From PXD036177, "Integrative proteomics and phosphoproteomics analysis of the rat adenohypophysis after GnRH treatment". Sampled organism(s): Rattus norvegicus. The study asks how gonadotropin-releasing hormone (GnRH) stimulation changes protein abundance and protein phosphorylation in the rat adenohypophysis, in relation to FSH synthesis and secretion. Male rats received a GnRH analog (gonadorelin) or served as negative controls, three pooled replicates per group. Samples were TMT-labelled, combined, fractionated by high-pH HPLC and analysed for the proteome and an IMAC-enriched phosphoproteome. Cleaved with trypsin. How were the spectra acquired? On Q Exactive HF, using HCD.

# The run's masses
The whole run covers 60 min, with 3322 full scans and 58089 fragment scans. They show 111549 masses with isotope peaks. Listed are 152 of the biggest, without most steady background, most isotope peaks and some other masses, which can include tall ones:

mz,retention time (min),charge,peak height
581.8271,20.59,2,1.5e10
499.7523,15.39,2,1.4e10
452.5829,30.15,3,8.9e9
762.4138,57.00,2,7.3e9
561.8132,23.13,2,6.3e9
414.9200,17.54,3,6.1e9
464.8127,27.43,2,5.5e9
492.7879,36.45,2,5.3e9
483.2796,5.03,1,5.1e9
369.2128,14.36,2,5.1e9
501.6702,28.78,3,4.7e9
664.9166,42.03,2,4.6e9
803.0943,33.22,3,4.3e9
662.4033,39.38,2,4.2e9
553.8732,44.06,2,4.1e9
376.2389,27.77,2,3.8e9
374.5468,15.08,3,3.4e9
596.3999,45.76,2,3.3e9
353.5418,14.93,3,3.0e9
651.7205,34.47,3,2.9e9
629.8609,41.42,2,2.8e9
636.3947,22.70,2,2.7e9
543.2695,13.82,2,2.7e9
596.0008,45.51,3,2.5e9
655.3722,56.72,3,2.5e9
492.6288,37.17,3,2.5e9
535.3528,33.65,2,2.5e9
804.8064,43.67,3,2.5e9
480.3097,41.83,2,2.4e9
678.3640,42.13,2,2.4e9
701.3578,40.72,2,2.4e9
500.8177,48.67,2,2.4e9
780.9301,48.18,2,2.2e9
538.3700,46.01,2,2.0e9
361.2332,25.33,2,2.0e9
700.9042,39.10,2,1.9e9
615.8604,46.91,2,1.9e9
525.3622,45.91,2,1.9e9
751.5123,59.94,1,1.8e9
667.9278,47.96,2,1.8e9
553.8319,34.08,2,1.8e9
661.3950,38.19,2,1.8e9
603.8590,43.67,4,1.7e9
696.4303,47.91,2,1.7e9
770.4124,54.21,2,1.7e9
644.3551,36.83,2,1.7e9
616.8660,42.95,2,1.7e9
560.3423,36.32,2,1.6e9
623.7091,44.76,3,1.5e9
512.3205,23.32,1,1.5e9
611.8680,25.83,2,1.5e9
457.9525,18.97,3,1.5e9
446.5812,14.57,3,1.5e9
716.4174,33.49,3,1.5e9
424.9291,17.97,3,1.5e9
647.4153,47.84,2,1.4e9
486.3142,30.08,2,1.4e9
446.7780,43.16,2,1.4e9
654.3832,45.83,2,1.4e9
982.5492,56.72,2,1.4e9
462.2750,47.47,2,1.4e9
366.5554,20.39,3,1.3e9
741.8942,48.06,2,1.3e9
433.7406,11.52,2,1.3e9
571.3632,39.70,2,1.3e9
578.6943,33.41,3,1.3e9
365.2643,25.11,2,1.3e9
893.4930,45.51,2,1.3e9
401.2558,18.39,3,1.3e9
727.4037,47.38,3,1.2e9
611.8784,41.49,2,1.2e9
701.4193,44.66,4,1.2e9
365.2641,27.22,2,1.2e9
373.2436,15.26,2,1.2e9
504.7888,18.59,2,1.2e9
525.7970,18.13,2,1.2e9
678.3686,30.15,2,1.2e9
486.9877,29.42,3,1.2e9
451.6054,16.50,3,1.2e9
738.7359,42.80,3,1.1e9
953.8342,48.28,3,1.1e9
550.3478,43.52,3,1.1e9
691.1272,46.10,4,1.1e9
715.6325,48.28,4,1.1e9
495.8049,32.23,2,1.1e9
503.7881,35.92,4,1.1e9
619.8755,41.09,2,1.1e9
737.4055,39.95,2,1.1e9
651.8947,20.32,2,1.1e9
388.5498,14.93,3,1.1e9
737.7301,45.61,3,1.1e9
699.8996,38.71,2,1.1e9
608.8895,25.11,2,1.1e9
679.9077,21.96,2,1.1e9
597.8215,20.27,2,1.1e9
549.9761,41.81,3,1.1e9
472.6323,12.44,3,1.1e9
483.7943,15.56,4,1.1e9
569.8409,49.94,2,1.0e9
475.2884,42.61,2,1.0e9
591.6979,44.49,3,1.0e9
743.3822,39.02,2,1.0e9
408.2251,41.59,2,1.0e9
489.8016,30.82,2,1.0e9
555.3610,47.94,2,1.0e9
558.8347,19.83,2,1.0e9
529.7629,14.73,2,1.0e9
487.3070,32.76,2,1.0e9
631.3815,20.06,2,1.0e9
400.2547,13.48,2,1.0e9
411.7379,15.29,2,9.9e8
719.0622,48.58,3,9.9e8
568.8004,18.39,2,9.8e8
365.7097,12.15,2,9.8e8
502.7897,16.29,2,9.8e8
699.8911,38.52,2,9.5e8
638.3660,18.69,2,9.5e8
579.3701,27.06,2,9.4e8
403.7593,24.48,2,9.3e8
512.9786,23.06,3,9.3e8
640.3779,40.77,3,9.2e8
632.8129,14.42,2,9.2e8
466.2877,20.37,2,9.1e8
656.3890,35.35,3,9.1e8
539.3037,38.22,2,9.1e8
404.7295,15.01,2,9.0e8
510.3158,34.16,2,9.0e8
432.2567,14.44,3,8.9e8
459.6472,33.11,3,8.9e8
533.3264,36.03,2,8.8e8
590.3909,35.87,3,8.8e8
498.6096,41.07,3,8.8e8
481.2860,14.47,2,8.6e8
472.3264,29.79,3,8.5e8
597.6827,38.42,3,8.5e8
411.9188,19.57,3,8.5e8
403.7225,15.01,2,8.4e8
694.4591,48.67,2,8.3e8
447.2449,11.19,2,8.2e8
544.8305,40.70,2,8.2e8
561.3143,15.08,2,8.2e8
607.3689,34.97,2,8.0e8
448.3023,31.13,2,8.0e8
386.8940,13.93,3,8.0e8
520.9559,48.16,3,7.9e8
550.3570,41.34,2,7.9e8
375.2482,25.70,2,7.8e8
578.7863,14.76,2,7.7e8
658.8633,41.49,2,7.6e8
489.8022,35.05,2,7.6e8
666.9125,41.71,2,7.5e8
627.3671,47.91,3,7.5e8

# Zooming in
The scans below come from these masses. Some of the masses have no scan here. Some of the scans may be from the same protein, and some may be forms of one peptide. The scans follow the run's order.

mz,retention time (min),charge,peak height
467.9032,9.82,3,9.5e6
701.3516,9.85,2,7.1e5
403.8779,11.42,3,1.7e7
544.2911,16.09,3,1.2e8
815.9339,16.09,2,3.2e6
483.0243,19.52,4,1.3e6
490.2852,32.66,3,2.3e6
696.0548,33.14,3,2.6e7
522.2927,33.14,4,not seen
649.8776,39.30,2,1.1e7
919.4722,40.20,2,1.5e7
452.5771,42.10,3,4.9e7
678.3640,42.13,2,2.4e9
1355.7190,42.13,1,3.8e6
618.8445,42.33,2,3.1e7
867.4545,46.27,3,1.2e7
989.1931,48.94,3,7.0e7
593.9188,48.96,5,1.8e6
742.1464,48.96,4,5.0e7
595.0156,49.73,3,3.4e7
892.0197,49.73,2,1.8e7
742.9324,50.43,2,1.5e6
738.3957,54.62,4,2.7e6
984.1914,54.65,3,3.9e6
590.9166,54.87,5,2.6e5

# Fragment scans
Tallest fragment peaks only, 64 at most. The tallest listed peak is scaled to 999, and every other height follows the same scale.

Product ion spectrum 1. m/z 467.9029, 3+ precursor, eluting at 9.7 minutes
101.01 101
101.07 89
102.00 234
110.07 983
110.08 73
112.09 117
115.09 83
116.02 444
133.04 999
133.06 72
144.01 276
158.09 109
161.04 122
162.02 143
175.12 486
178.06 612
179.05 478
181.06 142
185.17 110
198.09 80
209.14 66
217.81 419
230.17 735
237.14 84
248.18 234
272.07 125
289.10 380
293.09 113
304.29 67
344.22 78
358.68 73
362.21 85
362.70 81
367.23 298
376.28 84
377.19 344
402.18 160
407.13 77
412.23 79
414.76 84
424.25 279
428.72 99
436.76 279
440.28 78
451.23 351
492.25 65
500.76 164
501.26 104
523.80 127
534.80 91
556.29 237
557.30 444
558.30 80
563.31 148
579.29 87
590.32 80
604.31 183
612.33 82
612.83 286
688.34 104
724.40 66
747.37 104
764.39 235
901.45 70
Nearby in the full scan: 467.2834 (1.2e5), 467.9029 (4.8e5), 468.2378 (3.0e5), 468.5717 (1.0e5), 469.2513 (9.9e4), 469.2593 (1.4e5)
Call: C[Carbamidomethyl]QIVHK[TMT6plex]NNC[Carbamidomethyl] (confident)
Source protein: Prolactin (Prl, P01237)
Peak labels: 133.04 a_1+, 110.07 imm. H, 230.17 cleaved tag, 179.05 y_1+, 557.30 y_7++, 289.10 b_2+, 451.23 y_5++, 612.83 y_8-NH3++, 764.39 y_4+, 500.76 y_6++, 402.18 b_3+, 272.07 b_2-NH3+, 161.04 y_1-H2O+, 293.09 y_2+, 747.37 y_4-NH3+, 101.07 imm. Q, 612.33 b_8++, 407.13 y_3+, 901.45 y_5+, 492.25 y_6-NH3++

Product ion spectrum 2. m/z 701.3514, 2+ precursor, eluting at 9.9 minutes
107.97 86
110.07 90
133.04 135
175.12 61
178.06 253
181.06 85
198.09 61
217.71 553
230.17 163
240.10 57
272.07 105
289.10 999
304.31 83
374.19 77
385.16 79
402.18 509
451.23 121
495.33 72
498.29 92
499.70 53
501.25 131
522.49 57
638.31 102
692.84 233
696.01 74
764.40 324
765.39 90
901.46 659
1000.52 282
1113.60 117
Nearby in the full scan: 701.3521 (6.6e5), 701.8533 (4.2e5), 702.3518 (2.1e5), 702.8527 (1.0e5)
Same neutral mass as scan 1, in a different charge state and at about the same time. Shared peaks include scan 1's b_2+, b_3+, y_4+, y_5+ and y_5++.
Call: C[Carbamidomethyl]QIVHK[TMT6plex]NNC[Carbamidomethyl] (confident)
Source protein: Prolactin (Prl, P01237)
Peak labels: 289.10 b_2+, 901.46 y_5+, 402.18 b_3+, 764.40 y_4+, 1000.52 y_6+, 692.84 precursor-NH3++, 230.17 cleaved tag, 133.04 a_1+, 501.25 b_4+, 451.23 y_5++, 1113.60 y_7+, 272.07 b_2-NH3+, 638.31 b_5+, 498.29 b_6++, 110.07 imm. H, 385.16 b_3-NH3+, 374.19 a_3+, 495.33 int. HK[TMT6plex]

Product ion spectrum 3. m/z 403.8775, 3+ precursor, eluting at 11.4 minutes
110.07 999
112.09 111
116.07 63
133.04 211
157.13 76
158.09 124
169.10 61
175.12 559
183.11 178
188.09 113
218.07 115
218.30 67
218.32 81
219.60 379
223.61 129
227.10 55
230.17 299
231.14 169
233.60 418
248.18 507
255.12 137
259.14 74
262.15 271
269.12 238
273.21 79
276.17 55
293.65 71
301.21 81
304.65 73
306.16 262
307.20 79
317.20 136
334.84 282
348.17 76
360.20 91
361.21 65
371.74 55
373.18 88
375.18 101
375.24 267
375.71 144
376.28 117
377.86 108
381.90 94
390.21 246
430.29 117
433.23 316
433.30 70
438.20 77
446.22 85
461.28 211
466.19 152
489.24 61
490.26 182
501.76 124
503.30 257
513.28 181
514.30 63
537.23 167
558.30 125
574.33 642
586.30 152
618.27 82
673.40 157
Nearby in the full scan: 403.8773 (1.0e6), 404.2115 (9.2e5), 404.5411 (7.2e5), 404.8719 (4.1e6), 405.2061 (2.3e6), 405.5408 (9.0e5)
Call: no reliable match

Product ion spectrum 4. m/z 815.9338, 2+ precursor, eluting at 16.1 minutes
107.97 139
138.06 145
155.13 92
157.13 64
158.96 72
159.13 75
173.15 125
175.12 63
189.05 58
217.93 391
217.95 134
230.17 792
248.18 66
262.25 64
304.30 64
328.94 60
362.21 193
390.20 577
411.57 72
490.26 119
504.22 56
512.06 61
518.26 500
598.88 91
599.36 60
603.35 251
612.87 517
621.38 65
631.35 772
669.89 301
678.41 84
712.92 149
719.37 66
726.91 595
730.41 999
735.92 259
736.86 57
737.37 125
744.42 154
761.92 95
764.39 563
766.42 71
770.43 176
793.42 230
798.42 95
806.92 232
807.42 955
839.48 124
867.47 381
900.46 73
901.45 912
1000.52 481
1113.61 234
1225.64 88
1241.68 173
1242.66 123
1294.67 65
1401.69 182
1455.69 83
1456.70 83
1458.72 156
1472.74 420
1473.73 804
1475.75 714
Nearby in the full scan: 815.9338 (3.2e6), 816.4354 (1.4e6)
Relative to scan 2, the neutral mass is about 229.16 Da heavier. Recurring here: scan 2's y_4+, y_5+, y_6+ and y_7+. Shifted by that mass, divided by the ion's charge: scan 2's b_2+ to 518.26, b_3+ to 631.35, b_4+ to 730.41, b_5+ to 867.47, b_6++ to 612.87.
Call: [TMT6plex]-C[Carbamidomethyl]QIVHK[TMT6plex]NNC[Carbamidomethyl] (confident)
Source protein: Prolactin (Prl, P01237)
Peak labels: 730.41 b_4+, 807.42 precursor-NH3++, 901.45 y_5+, 230.17 cleaved tag, 631.35 b_3+, 726.91 b_8++, 390.20 b_1+, 764.39 y_4+, 612.87 b_6++, 518.26 b_2+, 1000.52 y_6+, 867.47 b_5+, 669.89 b_7++, 603.35 a_3+, 1113.61 y_7+, 362.21 a_1+, 1241.68 y_8+, 839.48 a_5+, 490.26 a_2+

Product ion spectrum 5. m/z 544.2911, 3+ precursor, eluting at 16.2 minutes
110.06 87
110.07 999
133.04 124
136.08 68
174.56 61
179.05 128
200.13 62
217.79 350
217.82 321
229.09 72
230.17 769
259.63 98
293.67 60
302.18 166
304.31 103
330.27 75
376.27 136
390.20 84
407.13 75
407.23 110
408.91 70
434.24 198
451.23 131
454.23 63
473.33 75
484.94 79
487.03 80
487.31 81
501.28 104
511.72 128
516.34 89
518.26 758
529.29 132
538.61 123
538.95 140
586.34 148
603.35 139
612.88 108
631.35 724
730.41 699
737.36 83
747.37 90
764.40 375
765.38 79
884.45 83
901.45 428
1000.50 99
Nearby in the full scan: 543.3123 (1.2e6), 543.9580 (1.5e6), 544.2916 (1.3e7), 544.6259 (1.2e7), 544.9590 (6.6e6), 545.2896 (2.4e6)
Same neutral mass as scan 4, at another charge and at about the same time. The peaks in common include that scan's b_1+, b_2+, b_3+, b_4+, y_4+ and y_5+.
Call: [TMT6plex]-C[Carbamidomethyl]QIVHK[TMT6plex]NNC[Carbamidomethyl] (confident)
Source protein: Prolactin (Prl, P01237)
Peak labels: 110.07 imm. H, 230.17 cleaved tag, 518.26 b_2+, 631.35 b_3+, 730.41 b_4+, 901.45 y_5+, 764.40 y_4+, 434.24 b_5++, 603.35 a_3+, 451.23 y_5++, 179.05 y_1+, 133.04 imm. C(cam), 538.61 precursor-NH3+++, 747.37 y_4-NH3+, 390.20 b_1+, 407.13 y_3+, 229.09 int. NN

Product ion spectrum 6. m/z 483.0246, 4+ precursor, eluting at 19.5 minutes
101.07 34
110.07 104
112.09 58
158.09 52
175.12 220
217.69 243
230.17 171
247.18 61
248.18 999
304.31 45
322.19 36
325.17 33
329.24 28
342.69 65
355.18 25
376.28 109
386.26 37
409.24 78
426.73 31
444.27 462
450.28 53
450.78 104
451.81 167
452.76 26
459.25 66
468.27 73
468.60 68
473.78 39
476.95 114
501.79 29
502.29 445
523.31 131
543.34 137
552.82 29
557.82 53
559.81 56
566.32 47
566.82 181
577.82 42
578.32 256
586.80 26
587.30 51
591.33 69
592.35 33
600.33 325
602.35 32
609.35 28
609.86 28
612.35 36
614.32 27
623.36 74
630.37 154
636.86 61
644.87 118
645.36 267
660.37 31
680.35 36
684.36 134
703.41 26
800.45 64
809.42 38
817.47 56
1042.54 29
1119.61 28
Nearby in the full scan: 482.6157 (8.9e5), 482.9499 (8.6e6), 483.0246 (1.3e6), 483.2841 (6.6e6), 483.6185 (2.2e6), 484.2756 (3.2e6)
Call: [TMT6plex]-K[TMT6plex]NNTESLPQHFR (confident)
Source protein: LIM domain and actin-binding protein 1 (Lima1, F1LR10)
Peak labels: 175.12 y_1+, 566.82 b_6++, 230.17 cleaved tag, 684.36 y_5+, 523.31 b_5++, 110.07 imm. H, 623.36 b_7++, 459.25 y_3+, 342.69 y_5++, 112.09 imm. R-NH3, 557.82 b_6-H2O++, 450.28 b_4-NH3++, 158.09 y_1-NH3+, 587.30 y_4+, 322.19 y_2+, 101.07 imm. Q

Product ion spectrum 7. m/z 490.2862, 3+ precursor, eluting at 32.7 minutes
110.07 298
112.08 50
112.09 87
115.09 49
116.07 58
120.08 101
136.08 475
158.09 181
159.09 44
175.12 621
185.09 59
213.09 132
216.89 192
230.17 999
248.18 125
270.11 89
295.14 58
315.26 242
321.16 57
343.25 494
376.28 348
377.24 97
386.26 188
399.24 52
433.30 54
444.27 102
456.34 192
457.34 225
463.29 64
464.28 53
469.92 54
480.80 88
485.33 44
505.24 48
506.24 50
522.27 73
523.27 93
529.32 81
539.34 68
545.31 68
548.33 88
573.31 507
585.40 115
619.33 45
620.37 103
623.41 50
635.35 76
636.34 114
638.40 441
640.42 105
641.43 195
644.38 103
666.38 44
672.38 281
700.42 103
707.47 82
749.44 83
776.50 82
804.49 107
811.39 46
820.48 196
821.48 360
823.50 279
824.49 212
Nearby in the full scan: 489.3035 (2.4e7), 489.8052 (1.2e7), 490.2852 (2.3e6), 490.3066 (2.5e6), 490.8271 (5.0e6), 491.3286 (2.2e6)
Call: no reliable match

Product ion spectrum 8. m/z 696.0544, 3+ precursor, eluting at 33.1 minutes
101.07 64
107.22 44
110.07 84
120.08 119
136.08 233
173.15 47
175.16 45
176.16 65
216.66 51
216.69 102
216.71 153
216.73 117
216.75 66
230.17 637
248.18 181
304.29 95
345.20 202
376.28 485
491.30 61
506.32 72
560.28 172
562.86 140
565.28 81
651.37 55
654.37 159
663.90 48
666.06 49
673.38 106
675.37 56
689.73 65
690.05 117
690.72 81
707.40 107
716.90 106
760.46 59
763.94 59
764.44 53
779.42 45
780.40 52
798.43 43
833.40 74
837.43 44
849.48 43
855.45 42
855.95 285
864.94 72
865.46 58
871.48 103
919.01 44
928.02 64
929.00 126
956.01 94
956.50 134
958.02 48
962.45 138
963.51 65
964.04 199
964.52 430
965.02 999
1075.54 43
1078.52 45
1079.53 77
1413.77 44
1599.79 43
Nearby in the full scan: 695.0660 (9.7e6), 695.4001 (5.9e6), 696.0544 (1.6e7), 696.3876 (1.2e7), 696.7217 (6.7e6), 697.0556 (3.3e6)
Call: [TMT6plex]-DSQIC[Carbamidomethyl]ELK[TMT6plex]YDK[TMT6plex] (confident)
Source protein: Mesencephalic astrocyte-derived neurotrophic factor (Manf, P0C5H9)
Peak labels: 230.17 cleaved tag, 376.28 y_1+, 855.95 b_10++, 136.08 imm. Y, 345.20 b_1+, 560.28 b_3+, 654.37 y_3+, 562.86 y_5++, 962.45 b_6+, 690.05 precursor-H2O+++, 707.40 y_7++, 716.90 b_8++, 673.38 b_4+, 871.48 y_10++, 833.40 b_5+, 506.32 y_4++, 101.07 imm. Q, 491.30 y_2+, 763.94 y_8++, 1075.54 b_7+, 798.43 b_9++

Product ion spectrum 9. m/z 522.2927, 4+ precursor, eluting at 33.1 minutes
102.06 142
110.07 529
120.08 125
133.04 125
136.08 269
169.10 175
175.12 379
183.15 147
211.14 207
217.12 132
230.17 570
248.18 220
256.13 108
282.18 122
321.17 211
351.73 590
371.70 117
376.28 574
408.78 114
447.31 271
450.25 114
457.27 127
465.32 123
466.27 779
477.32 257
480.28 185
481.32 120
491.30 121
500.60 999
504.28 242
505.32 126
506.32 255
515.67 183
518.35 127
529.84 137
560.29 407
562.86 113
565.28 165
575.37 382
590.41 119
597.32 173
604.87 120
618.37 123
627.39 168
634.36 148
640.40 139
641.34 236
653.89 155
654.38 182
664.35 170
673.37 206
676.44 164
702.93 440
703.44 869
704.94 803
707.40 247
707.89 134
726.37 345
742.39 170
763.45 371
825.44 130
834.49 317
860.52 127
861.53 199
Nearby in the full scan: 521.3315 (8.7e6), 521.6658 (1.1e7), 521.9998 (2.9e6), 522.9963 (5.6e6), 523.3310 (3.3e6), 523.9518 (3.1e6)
Same neutral mass as scan 8, at another charge and at about the same time. The peaks in common include that scan's b_3+, b_4+, y_1+, y_2+, y_3+, y_4++, y_5++ and y_7++.
Call: [TMT6plex]-DSQIC[Carbamidomethyl]ELK[TMT6plex]YDK[TMT6plex] (confident)
Source protein: Mesencephalic astrocyte-derived neurotrophic factor (Manf, P0C5H9)
Peak labels: 376.28 y_1+, 230.17 cleaved tag, 560.29 b_3+, 136.08 imm. Y, 506.32 y_4++, 707.40 y_7++, 673.37 b_4+, 654.38 y_3+, 627.39 y_6++, 102.06 imm. E, 707.89 b_8-H2O++, 133.04 imm. C(cam), 618.37 y_6-H2O++, 491.30 y_2+, 562.86 y_5++

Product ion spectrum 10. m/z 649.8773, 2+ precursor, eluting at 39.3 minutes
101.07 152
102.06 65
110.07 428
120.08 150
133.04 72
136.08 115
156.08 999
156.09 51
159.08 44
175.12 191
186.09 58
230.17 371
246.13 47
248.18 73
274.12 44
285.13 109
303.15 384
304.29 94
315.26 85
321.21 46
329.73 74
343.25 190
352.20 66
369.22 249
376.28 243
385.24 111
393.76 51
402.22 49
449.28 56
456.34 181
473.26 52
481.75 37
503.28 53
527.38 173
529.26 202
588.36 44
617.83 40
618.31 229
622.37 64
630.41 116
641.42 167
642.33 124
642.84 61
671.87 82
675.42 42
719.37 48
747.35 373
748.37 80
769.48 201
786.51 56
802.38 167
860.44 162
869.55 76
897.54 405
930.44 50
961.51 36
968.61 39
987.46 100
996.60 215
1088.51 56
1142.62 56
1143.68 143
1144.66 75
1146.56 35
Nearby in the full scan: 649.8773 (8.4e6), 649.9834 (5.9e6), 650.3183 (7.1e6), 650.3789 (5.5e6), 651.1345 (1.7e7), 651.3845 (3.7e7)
Call: [TMT6plex]-LLANQQVFH (confident)
Source protein: LIM domain and actin-binding protein 1 (Lima1, F1LR10)
Peak labels: 156.08 y_1+, 110.07 imm. H, 897.54 b_6+, 303.15 y_2+, 230.17 cleaved tag, 996.60 b_7+, 769.48 b_5+, 343.25 b_1+, 456.34 b_2+, 527.38 b_3+, 641.42 b_4+, 101.07 imm. Q, 120.08 imm. F, 1143.68 b_8+, 285.13 y_2-H2O+, 315.26 a_1+, 869.55 a_6+, 186.09 int. AN, 402.22 y_3+, 968.61 a_7+

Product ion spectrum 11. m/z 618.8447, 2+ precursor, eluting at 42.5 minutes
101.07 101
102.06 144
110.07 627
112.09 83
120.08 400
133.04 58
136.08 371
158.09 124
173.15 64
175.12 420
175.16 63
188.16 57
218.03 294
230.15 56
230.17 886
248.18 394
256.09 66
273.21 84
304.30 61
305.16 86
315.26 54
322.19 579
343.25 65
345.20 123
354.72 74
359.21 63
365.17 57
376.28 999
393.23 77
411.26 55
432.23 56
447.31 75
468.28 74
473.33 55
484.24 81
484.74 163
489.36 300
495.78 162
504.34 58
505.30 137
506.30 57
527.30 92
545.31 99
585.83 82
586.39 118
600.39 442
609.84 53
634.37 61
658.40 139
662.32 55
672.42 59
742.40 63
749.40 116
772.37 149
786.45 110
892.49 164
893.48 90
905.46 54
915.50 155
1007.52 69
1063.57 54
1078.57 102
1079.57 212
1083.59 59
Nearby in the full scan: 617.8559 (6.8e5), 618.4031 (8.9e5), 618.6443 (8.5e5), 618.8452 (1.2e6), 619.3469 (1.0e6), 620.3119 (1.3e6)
Call: [TMT6plex]-DSLLQEFR (confident)
Source protein: Protein AMBP (Ambp, Q64240)
Peak labels: 230.17 cleaved tag, 322.19 y_2+, 175.12 y_1+, 120.08 imm. F, 892.49 y_7+, 915.50 b_6+, 102.06 imm. E, 658.40 b_4+, 158.09 y_1-NH3+, 345.20 b_1+, 786.45 b_5+, 101.07 imm. Q, 545.31 b_3+, 527.30 b_3-H2O+, 305.16 y_2-NH3+, 112.09 imm. R-NH3, 432.23 b_2+, 609.84 precursor-H2O++

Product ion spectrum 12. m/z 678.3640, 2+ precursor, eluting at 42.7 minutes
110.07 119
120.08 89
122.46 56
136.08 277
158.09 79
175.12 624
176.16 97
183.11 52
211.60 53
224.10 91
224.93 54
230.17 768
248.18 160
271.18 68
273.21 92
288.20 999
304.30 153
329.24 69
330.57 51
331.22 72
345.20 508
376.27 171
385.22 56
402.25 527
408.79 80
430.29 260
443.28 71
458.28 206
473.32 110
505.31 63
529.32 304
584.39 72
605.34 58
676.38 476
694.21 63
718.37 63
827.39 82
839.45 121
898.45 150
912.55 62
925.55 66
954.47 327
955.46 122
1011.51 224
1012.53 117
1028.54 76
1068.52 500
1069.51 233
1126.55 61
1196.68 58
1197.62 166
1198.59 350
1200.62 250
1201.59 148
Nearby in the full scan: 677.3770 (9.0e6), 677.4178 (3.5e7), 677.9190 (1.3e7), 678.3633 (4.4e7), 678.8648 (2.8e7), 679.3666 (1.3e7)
Call: [TMT6plex]-DLAFYN[Deamidated]NIR (confident)
Source protein: Prolactin (Prl, P01237)
Peak labels: 288.20 y_2+, 230.17 cleaved tag, 175.12 y_1+, 402.25 y_3+, 345.20 b_1+, 1068.52 b_7+, 676.38 b_4+, 954.47 b_6+, 529.32 b_3+, 136.08 imm. Y, 430.29 a_2+, 1011.51 y_8+, 458.28 b_2+, 898.45 y_7+, 839.45 b_5+, 120.08 imm. F, 827.39 y_6+, 158.09 y_1-NH3+, 271.18 y_2-NH3+, 385.22 y_3-NH3+

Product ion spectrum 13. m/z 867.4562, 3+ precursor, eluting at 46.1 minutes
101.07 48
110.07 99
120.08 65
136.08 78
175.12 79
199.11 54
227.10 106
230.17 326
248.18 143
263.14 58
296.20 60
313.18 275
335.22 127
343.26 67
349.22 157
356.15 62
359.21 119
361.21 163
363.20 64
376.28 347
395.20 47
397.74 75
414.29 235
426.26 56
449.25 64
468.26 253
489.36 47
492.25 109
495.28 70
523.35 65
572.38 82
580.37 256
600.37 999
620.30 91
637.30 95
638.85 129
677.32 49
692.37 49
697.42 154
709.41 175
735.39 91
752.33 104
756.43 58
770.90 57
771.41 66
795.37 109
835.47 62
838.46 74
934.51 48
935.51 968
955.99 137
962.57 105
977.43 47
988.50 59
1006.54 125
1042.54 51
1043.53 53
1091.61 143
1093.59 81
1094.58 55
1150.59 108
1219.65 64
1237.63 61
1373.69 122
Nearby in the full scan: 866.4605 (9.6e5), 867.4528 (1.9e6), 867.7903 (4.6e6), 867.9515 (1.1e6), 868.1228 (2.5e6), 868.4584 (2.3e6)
Call: [TMT6plex]-IAWPPPAEQGSSGSAPEEGFK[TMT6plex] (confident)
Source protein: LIM domain and actin-binding protein 1 (Lima1, F1LR10)
Peak labels: 600.37 b_3+, 935.51 y_6+, 376.28 y_1+, 230.17 cleaved tag, 580.37 y_3+, 468.26 y_6++, 414.29 b_2+, 709.41 y_4+, 697.42 b_4+, 1091.61 b_8+, 1006.54 y_7+, 492.25 int. PPPAE, 1150.59 y_9+, 227.10 int. PE, 962.57 b_7+, 620.30 int. PPPAEQ, 572.38 a_3+, 838.46 y_5+, 343.26 b_1+, 523.35 y_2+, 120.08 imm. F, 363.20 int. PPPA, 356.15 int. PEE, 1237.63 y_10+, 199.11 int. PE-CO, 101.07 imm. Q, 395.20 int. PPAE

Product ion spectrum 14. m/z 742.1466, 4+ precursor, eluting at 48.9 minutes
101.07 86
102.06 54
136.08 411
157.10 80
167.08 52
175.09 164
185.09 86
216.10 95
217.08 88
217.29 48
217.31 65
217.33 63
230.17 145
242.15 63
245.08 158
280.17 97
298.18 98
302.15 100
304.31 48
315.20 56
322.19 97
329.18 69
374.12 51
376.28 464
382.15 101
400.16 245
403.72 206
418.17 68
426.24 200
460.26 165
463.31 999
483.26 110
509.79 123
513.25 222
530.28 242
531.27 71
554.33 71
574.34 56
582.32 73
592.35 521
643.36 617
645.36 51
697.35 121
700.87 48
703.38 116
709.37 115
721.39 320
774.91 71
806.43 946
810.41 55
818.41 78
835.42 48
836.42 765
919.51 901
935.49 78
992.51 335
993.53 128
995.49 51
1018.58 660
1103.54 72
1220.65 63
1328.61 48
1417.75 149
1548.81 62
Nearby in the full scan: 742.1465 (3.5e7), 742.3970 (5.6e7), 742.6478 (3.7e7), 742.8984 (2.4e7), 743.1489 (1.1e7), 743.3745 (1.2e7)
Call: [TMT6plex]-GNEIYLVW[Oxidation]SQLPSLQGVDEESK[TMT6plex] (probable)
Source protein: Prolactin (Prl, P01237)
Peak labels: 463.31 y_2+, 806.43 b_5+, 919.51 b_6+, 836.42 y_5+, 1018.58 b_7+, 643.36 b_4+, 592.35 y_3+, 376.28 y_1+, 136.08 imm. Y, 992.51 y_7+, 721.39 y_4+, 400.16 int. W[Oxidation]SQ-H2O, 530.28 b_3+, 513.25 b_3-NH3+, 426.24 int. SQLP, 245.08 int. DE, 1417.75 y_11+, 230.17 cleaved tag, 703.38 y_4-H2O+, 709.37 y_11++, 483.26 int. PSLQG, 302.15 int. VW[Oxidation], 298.18 int. LPS, 280.17 int. LPS-H2O, 216.10 int. SQ, 217.08 int. ES, 185.09 int. PS, 101.07 imm. Q, 157.10 int. GV, 818.41 y_5-H2O+, 935.49 y_6+, 582.32 int. PSLQGV, 1103.54 y_8-NH3+, 329.18 int. SQL, 418.17 int. W[Oxidation]SQ, 1220.65 b_8+, 242.15 int. QL, 574.34 y_3-H2O+, 102.06 imm. E, 167.08 int. PS-H2O, 374.12 int. DEE

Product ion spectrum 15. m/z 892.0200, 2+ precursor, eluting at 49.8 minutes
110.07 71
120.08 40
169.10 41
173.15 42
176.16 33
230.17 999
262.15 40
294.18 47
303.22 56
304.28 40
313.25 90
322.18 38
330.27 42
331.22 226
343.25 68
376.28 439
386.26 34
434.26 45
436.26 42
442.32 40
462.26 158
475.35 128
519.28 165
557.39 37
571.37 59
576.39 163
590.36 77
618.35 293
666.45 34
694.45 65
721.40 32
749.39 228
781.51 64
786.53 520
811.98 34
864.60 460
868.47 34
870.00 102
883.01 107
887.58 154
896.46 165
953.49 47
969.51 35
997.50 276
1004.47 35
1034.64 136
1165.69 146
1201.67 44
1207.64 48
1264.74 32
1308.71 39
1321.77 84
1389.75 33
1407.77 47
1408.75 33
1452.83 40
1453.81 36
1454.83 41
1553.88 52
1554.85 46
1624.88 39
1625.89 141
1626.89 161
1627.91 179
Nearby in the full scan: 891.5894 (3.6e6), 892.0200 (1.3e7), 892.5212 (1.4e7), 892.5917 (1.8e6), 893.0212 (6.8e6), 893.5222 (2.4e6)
Call: [TMT6plex]-TMGVMFTPLTVK[TMT6plex] (confident)
Source protein: Eukaryotic translation initiation factor 3 subunit F (Eif3f, D4AC36)
Peak labels: 230.17 cleaved tag, 786.53 y_5+, 376.28 y_1+, 618.35 b_4+, 997.50 b_7+, 749.39 b_5+, 331.22 b_1+, 519.28 b_3+, 896.46 b_6+, 576.39 y_3+, 462.26 b_2+, 887.58 y_6+, 1165.69 y_8+, 1034.64 y_7+, 475.35 y_2+, 883.01 precursor-H2O++, 1321.77 y_10+, 590.36 a_4+, 303.22 a_1+, 1207.64 b_9+, 1407.77 b_11+, 434.26 a_2+, 120.08 imm. F, 1452.83 y_11+, 969.51 a_7+, 868.47 a_6+, 1389.75 b_11-H2O+, 721.40 a_5+

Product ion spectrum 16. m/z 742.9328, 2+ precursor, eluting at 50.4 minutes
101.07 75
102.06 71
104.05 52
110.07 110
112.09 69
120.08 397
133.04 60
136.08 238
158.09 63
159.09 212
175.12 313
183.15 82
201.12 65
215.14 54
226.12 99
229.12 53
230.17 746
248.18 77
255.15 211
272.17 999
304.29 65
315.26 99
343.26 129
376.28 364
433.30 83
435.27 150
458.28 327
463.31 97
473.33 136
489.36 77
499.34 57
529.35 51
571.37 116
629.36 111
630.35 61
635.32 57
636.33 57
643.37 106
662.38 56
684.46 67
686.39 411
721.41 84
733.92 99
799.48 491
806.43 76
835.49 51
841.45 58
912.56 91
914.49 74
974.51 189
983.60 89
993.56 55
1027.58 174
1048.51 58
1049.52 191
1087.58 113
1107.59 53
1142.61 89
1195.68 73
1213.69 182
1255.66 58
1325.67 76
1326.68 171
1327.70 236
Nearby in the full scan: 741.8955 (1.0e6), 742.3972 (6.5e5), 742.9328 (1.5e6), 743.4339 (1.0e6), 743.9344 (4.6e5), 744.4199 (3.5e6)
Call: [TMT6plex]-LDLLDLATEPR (confident)
Source protein: Beta-1,4 N-acetylgalactosaminyltransferase 1 (B4galnt1, Q10468)
Peak labels: 272.17 y_2+, 230.17 cleaved tag, 799.48 b_5+, 686.39 y_6+, 458.28 b_2+, 175.12 y_1+, 255.15 y_2-NH3+, 1213.69 b_9+, 1027.58 y_9+, 343.26 b_1+, 571.37 b_3+, 315.26 a_1+, 912.56 b_6+, 983.60 b_7+, 1142.61 y_10+, 914.49 y_8+, 1195.68 b_9-H2O+, 102.06 imm. E, 112.09 imm. R-NH3, 684.46 b_4+, 201.12 int. DL-CO, 158.09 y_1-NH3+, 229.12 int. DL

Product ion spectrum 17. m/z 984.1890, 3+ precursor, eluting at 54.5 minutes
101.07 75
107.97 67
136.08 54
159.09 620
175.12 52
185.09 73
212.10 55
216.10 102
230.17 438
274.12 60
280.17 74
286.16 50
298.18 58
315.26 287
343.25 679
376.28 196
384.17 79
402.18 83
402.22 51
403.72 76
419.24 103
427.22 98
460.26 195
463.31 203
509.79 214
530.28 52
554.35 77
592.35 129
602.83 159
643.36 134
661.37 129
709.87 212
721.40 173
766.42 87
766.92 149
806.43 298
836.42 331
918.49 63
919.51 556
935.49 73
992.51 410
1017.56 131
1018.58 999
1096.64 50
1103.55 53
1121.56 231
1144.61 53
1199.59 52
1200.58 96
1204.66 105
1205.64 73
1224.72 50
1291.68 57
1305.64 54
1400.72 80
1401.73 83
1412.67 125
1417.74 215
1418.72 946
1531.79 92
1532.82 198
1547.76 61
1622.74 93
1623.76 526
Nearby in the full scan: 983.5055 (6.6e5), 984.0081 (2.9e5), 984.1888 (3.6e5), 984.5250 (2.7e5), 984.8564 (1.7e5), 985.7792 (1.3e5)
Compared with scan 14, the neutral mass is about 15.01 Da lighter. Recurring here: that scan's b_7+, y_1+, y_2+, y_3+, y_4+, y_5+, y_6+ and y_7+.
Call: [TMT6plex]-GNEIYLVWSQLPSLQ[Deamidated]GVDEESK[TMT6plex] (confident)
Source protein: Prolactin (Prl, P01237)
Peak labels: 1018.58 b_7+, 1418.72 y_11+, 159.09 imm. W, 919.51 b_6+, 230.17 cleaved tag, 992.51 y_7+, 836.42 y_5+, 806.43 b_5+, 1121.56 y_8+, 709.87 y_11++, 463.31 y_2+, 1532.82 b_11+, 376.28 y_1+, 721.40 y_4+, 643.36 b_4+, 592.35 y_3+, 1204.66 b_8+, 216.10 int. SQ, 427.22 int. PSLQ[Deamidated], 1531.79 y_12+, 402.18 int. WSQ, 1401.73 b_10-H2O+, 1400.72 y_11-H2O+, 384.17 int. WSQ-H2O, 101.07 imm. Q, 280.17 int. LPS-H2O, 935.49 y_6+, 185.09 int. PS, 274.12 int. WS, 298.18 int. LPS, 1291.68 b_9+, 136.08 imm. Y, 1103.55 y_8-H2O+, 530.28 b_3+, 286.16 int. VW

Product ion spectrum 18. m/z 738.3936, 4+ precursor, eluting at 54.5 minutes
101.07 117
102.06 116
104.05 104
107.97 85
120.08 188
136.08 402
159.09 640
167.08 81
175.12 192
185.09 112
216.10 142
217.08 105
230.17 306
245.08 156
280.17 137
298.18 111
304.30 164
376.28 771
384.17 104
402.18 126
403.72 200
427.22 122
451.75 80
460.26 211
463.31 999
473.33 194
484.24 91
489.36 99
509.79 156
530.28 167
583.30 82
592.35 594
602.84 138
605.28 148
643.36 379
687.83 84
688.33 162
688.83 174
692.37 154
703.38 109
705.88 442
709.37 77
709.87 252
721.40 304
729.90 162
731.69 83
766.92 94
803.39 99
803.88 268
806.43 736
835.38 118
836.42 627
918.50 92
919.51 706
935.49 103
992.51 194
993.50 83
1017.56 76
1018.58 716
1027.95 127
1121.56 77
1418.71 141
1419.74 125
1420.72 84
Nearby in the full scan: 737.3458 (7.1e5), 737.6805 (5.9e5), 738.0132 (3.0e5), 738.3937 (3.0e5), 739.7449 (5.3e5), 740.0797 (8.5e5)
Same neutral mass as scan 17, at another charge and at about the same time. Recurring here: that scan's y_3+, y_4+, y_5+, y_6+, y_7+, y_8+, y_11+ and y_11++.
Call: [TMT6plex]-GNEIYLVWSQLPSLQ[Deamidated]GVDEESK[TMT6plex] (probable)
Source protein: Prolactin (Prl, P01237)
Peak labels: 463.31 y_2+, 376.28 y_1+, 806.43 b_5+, 1018.58 b_7+, 919.51 b_6+, 159.09 imm. W, 836.42 y_5+, 592.35 y_3+, 136.08 imm. Y, 643.36 b_4+, 230.17 cleaved tag, 721.40 y_4+, 709.87 y_11++, 992.51 y_7+, 530.28 b_3+, 245.08 int. DE, 216.10 int. SQ, 1418.71 y_11+, 280.17 int. LPS-H2O, 402.18 int. WSQ, 1419.74 b_10+, 427.22 int. PSLQ[Deamidated], 101.07 imm. Q, 102.06 imm. E, 185.09 int. PS, 298.18 int. LPS, 703.38 y_4-H2O+, 217.08 int. ES, 384.17 int. WSQ-H2O, 935.49 y_6+, 484.24 int. PSLQ[Deamidated]G, 167.08 int. PS-H2O, 1121.56 y_8+

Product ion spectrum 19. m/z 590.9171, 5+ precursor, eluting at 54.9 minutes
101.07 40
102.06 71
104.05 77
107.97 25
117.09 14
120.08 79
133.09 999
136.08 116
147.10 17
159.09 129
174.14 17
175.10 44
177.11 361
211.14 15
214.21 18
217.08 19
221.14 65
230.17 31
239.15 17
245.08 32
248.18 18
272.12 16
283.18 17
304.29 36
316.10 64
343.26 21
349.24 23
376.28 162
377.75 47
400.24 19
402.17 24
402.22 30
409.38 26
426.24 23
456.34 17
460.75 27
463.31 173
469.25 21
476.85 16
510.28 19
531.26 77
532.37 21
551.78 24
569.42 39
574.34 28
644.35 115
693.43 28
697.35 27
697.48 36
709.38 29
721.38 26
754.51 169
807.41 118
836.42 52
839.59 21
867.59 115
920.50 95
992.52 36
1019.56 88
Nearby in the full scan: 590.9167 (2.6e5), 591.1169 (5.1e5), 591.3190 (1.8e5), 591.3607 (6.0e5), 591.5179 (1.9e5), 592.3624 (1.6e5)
Same neutral mass as scan 18, at another charge and at about the same time. A modification may sit on another residue here, which would move the fragments between the two sites. Shared peaks include scan 18's y_1+, y_2+, y_5+ and y_7+.
Call: [TMT6plex]-GN[Deamidated]EIYLVWSQLPSLQGVDEESK[TMT6plex] (probable)
Source protein: Prolactin (Prl, P01237)
Peak labels: 463.31 y_2+, 376.28 y_1+, 159.09 imm. W, 807.41 b_5+, 136.08 imm. Y, 644.35 b_4+, 920.50 b_6+, 1019.56 b_7+, 531.26 b_3+, 102.06 imm. E, 836.42 y_5+, 101.07 imm. Q, 992.52 y_7+, 230.17 cleaved tag, 402.22 b_2+, 709.38 y_11++, 574.34 y_3-H2O+, 721.38 y_4+, 551.78 y_8-H2O++, 426.24 int. SQLP

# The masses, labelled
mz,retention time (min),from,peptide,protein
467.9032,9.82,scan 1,C[Carbamidomethyl]QIVHK[TMT6plex]NNC[Carbamidomethyl],Prl
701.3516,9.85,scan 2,C[Carbamidomethyl]QIVHK[TMT6plex]NNC[Carbamidomethyl],Prl
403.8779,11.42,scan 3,unassigned,-
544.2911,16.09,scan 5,[TMT6plex]-C[Carbamidomethyl]QIVHK[TMT6plex]NNC[Carbamidomethyl],Prl
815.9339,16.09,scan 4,[TMT6plex]-C[Carbamidomethyl]QIVHK[TMT6plex]NNC[Carbamidomethyl],Prl
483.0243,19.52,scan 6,[TMT6plex]-K[TMT6plex]NNTESLPQHFR,Lima1
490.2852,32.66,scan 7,unassigned,-
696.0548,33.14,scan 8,[TMT6plex]-DSQIC[Carbamidomethyl]ELK[TMT6plex]YDK[TMT6plex],Manf
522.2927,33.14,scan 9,[TMT6plex]-DSQIC[Carbamidomethyl]ELK[TMT6plex]YDK[TMT6plex],Manf
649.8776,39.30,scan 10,[TMT6plex]-LLANQQVFH,Lima1
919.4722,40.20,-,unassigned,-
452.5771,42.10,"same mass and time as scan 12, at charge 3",[TMT6plex]-DLAFYN[Deamidated]NIR,Prl
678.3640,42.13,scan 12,[TMT6plex]-DLAFYN[Deamidated]NIR,Prl
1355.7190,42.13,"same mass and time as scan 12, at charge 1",[TMT6plex]-DLAFYN[Deamidated]NIR,Prl
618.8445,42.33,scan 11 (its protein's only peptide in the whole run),[TMT6plex]-DSLLQEFR,Ambp (rests on one peptide)
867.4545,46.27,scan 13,[TMT6plex]-IAWPPPAEQGSSGSAPEEGFK[TMT6plex],Lima1
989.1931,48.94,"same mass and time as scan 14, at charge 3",[TMT6plex]-GNEIYLVW[Oxidation]SQLPSLQGVDEESK[TMT6plex],Prl
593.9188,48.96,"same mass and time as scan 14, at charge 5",[TMT6plex]-GNEIYLVW[Oxidation]SQLPSLQGVDEESK[TMT6plex],Prl
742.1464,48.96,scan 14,[TMT6plex]-GNEIYLVW[Oxidation]SQLPSLQGVDEESK[TMT6plex],Prl
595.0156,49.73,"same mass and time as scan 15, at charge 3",[TMT6plex]-TMGVMFTPLTVK[TMT6plex],Eif3f
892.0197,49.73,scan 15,[TMT6plex]-TMGVMFTPLTVK[TMT6plex],Eif3f
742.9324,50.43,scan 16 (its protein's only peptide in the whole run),[TMT6plex]-LDLLDLATEPR,B4galnt1 (rests on one peptide)
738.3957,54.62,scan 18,[TMT6plex]-GNEIYLVWSQLPSLQ[Deamidated]GVDEESK[TMT6plex],Prl
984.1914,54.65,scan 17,[TMT6plex]-GNEIYLVWSQLPSLQ[Deamidated]GVDEESK[TMT6plex],Prl
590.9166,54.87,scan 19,[TMT6plex]-GN[Deamidated]EIYLVWSQLPSLQGVDEESK[TMT6plex],Prl

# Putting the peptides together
- Scans 1, 2, 4, 5, 12, 14, 17, 18 and 19: 3 peptides of Prolactin (Prl, P01237). These scans cover residues 170-200 and 218-226 of its 226 residues.
- Scans 6, 10 and 13: 3 peptides of LIM domain and actin-binding protein 1 (Lima1, F1LR10). These scans cover residues 54-65, 401-409 and 529-549 of its 755 residues.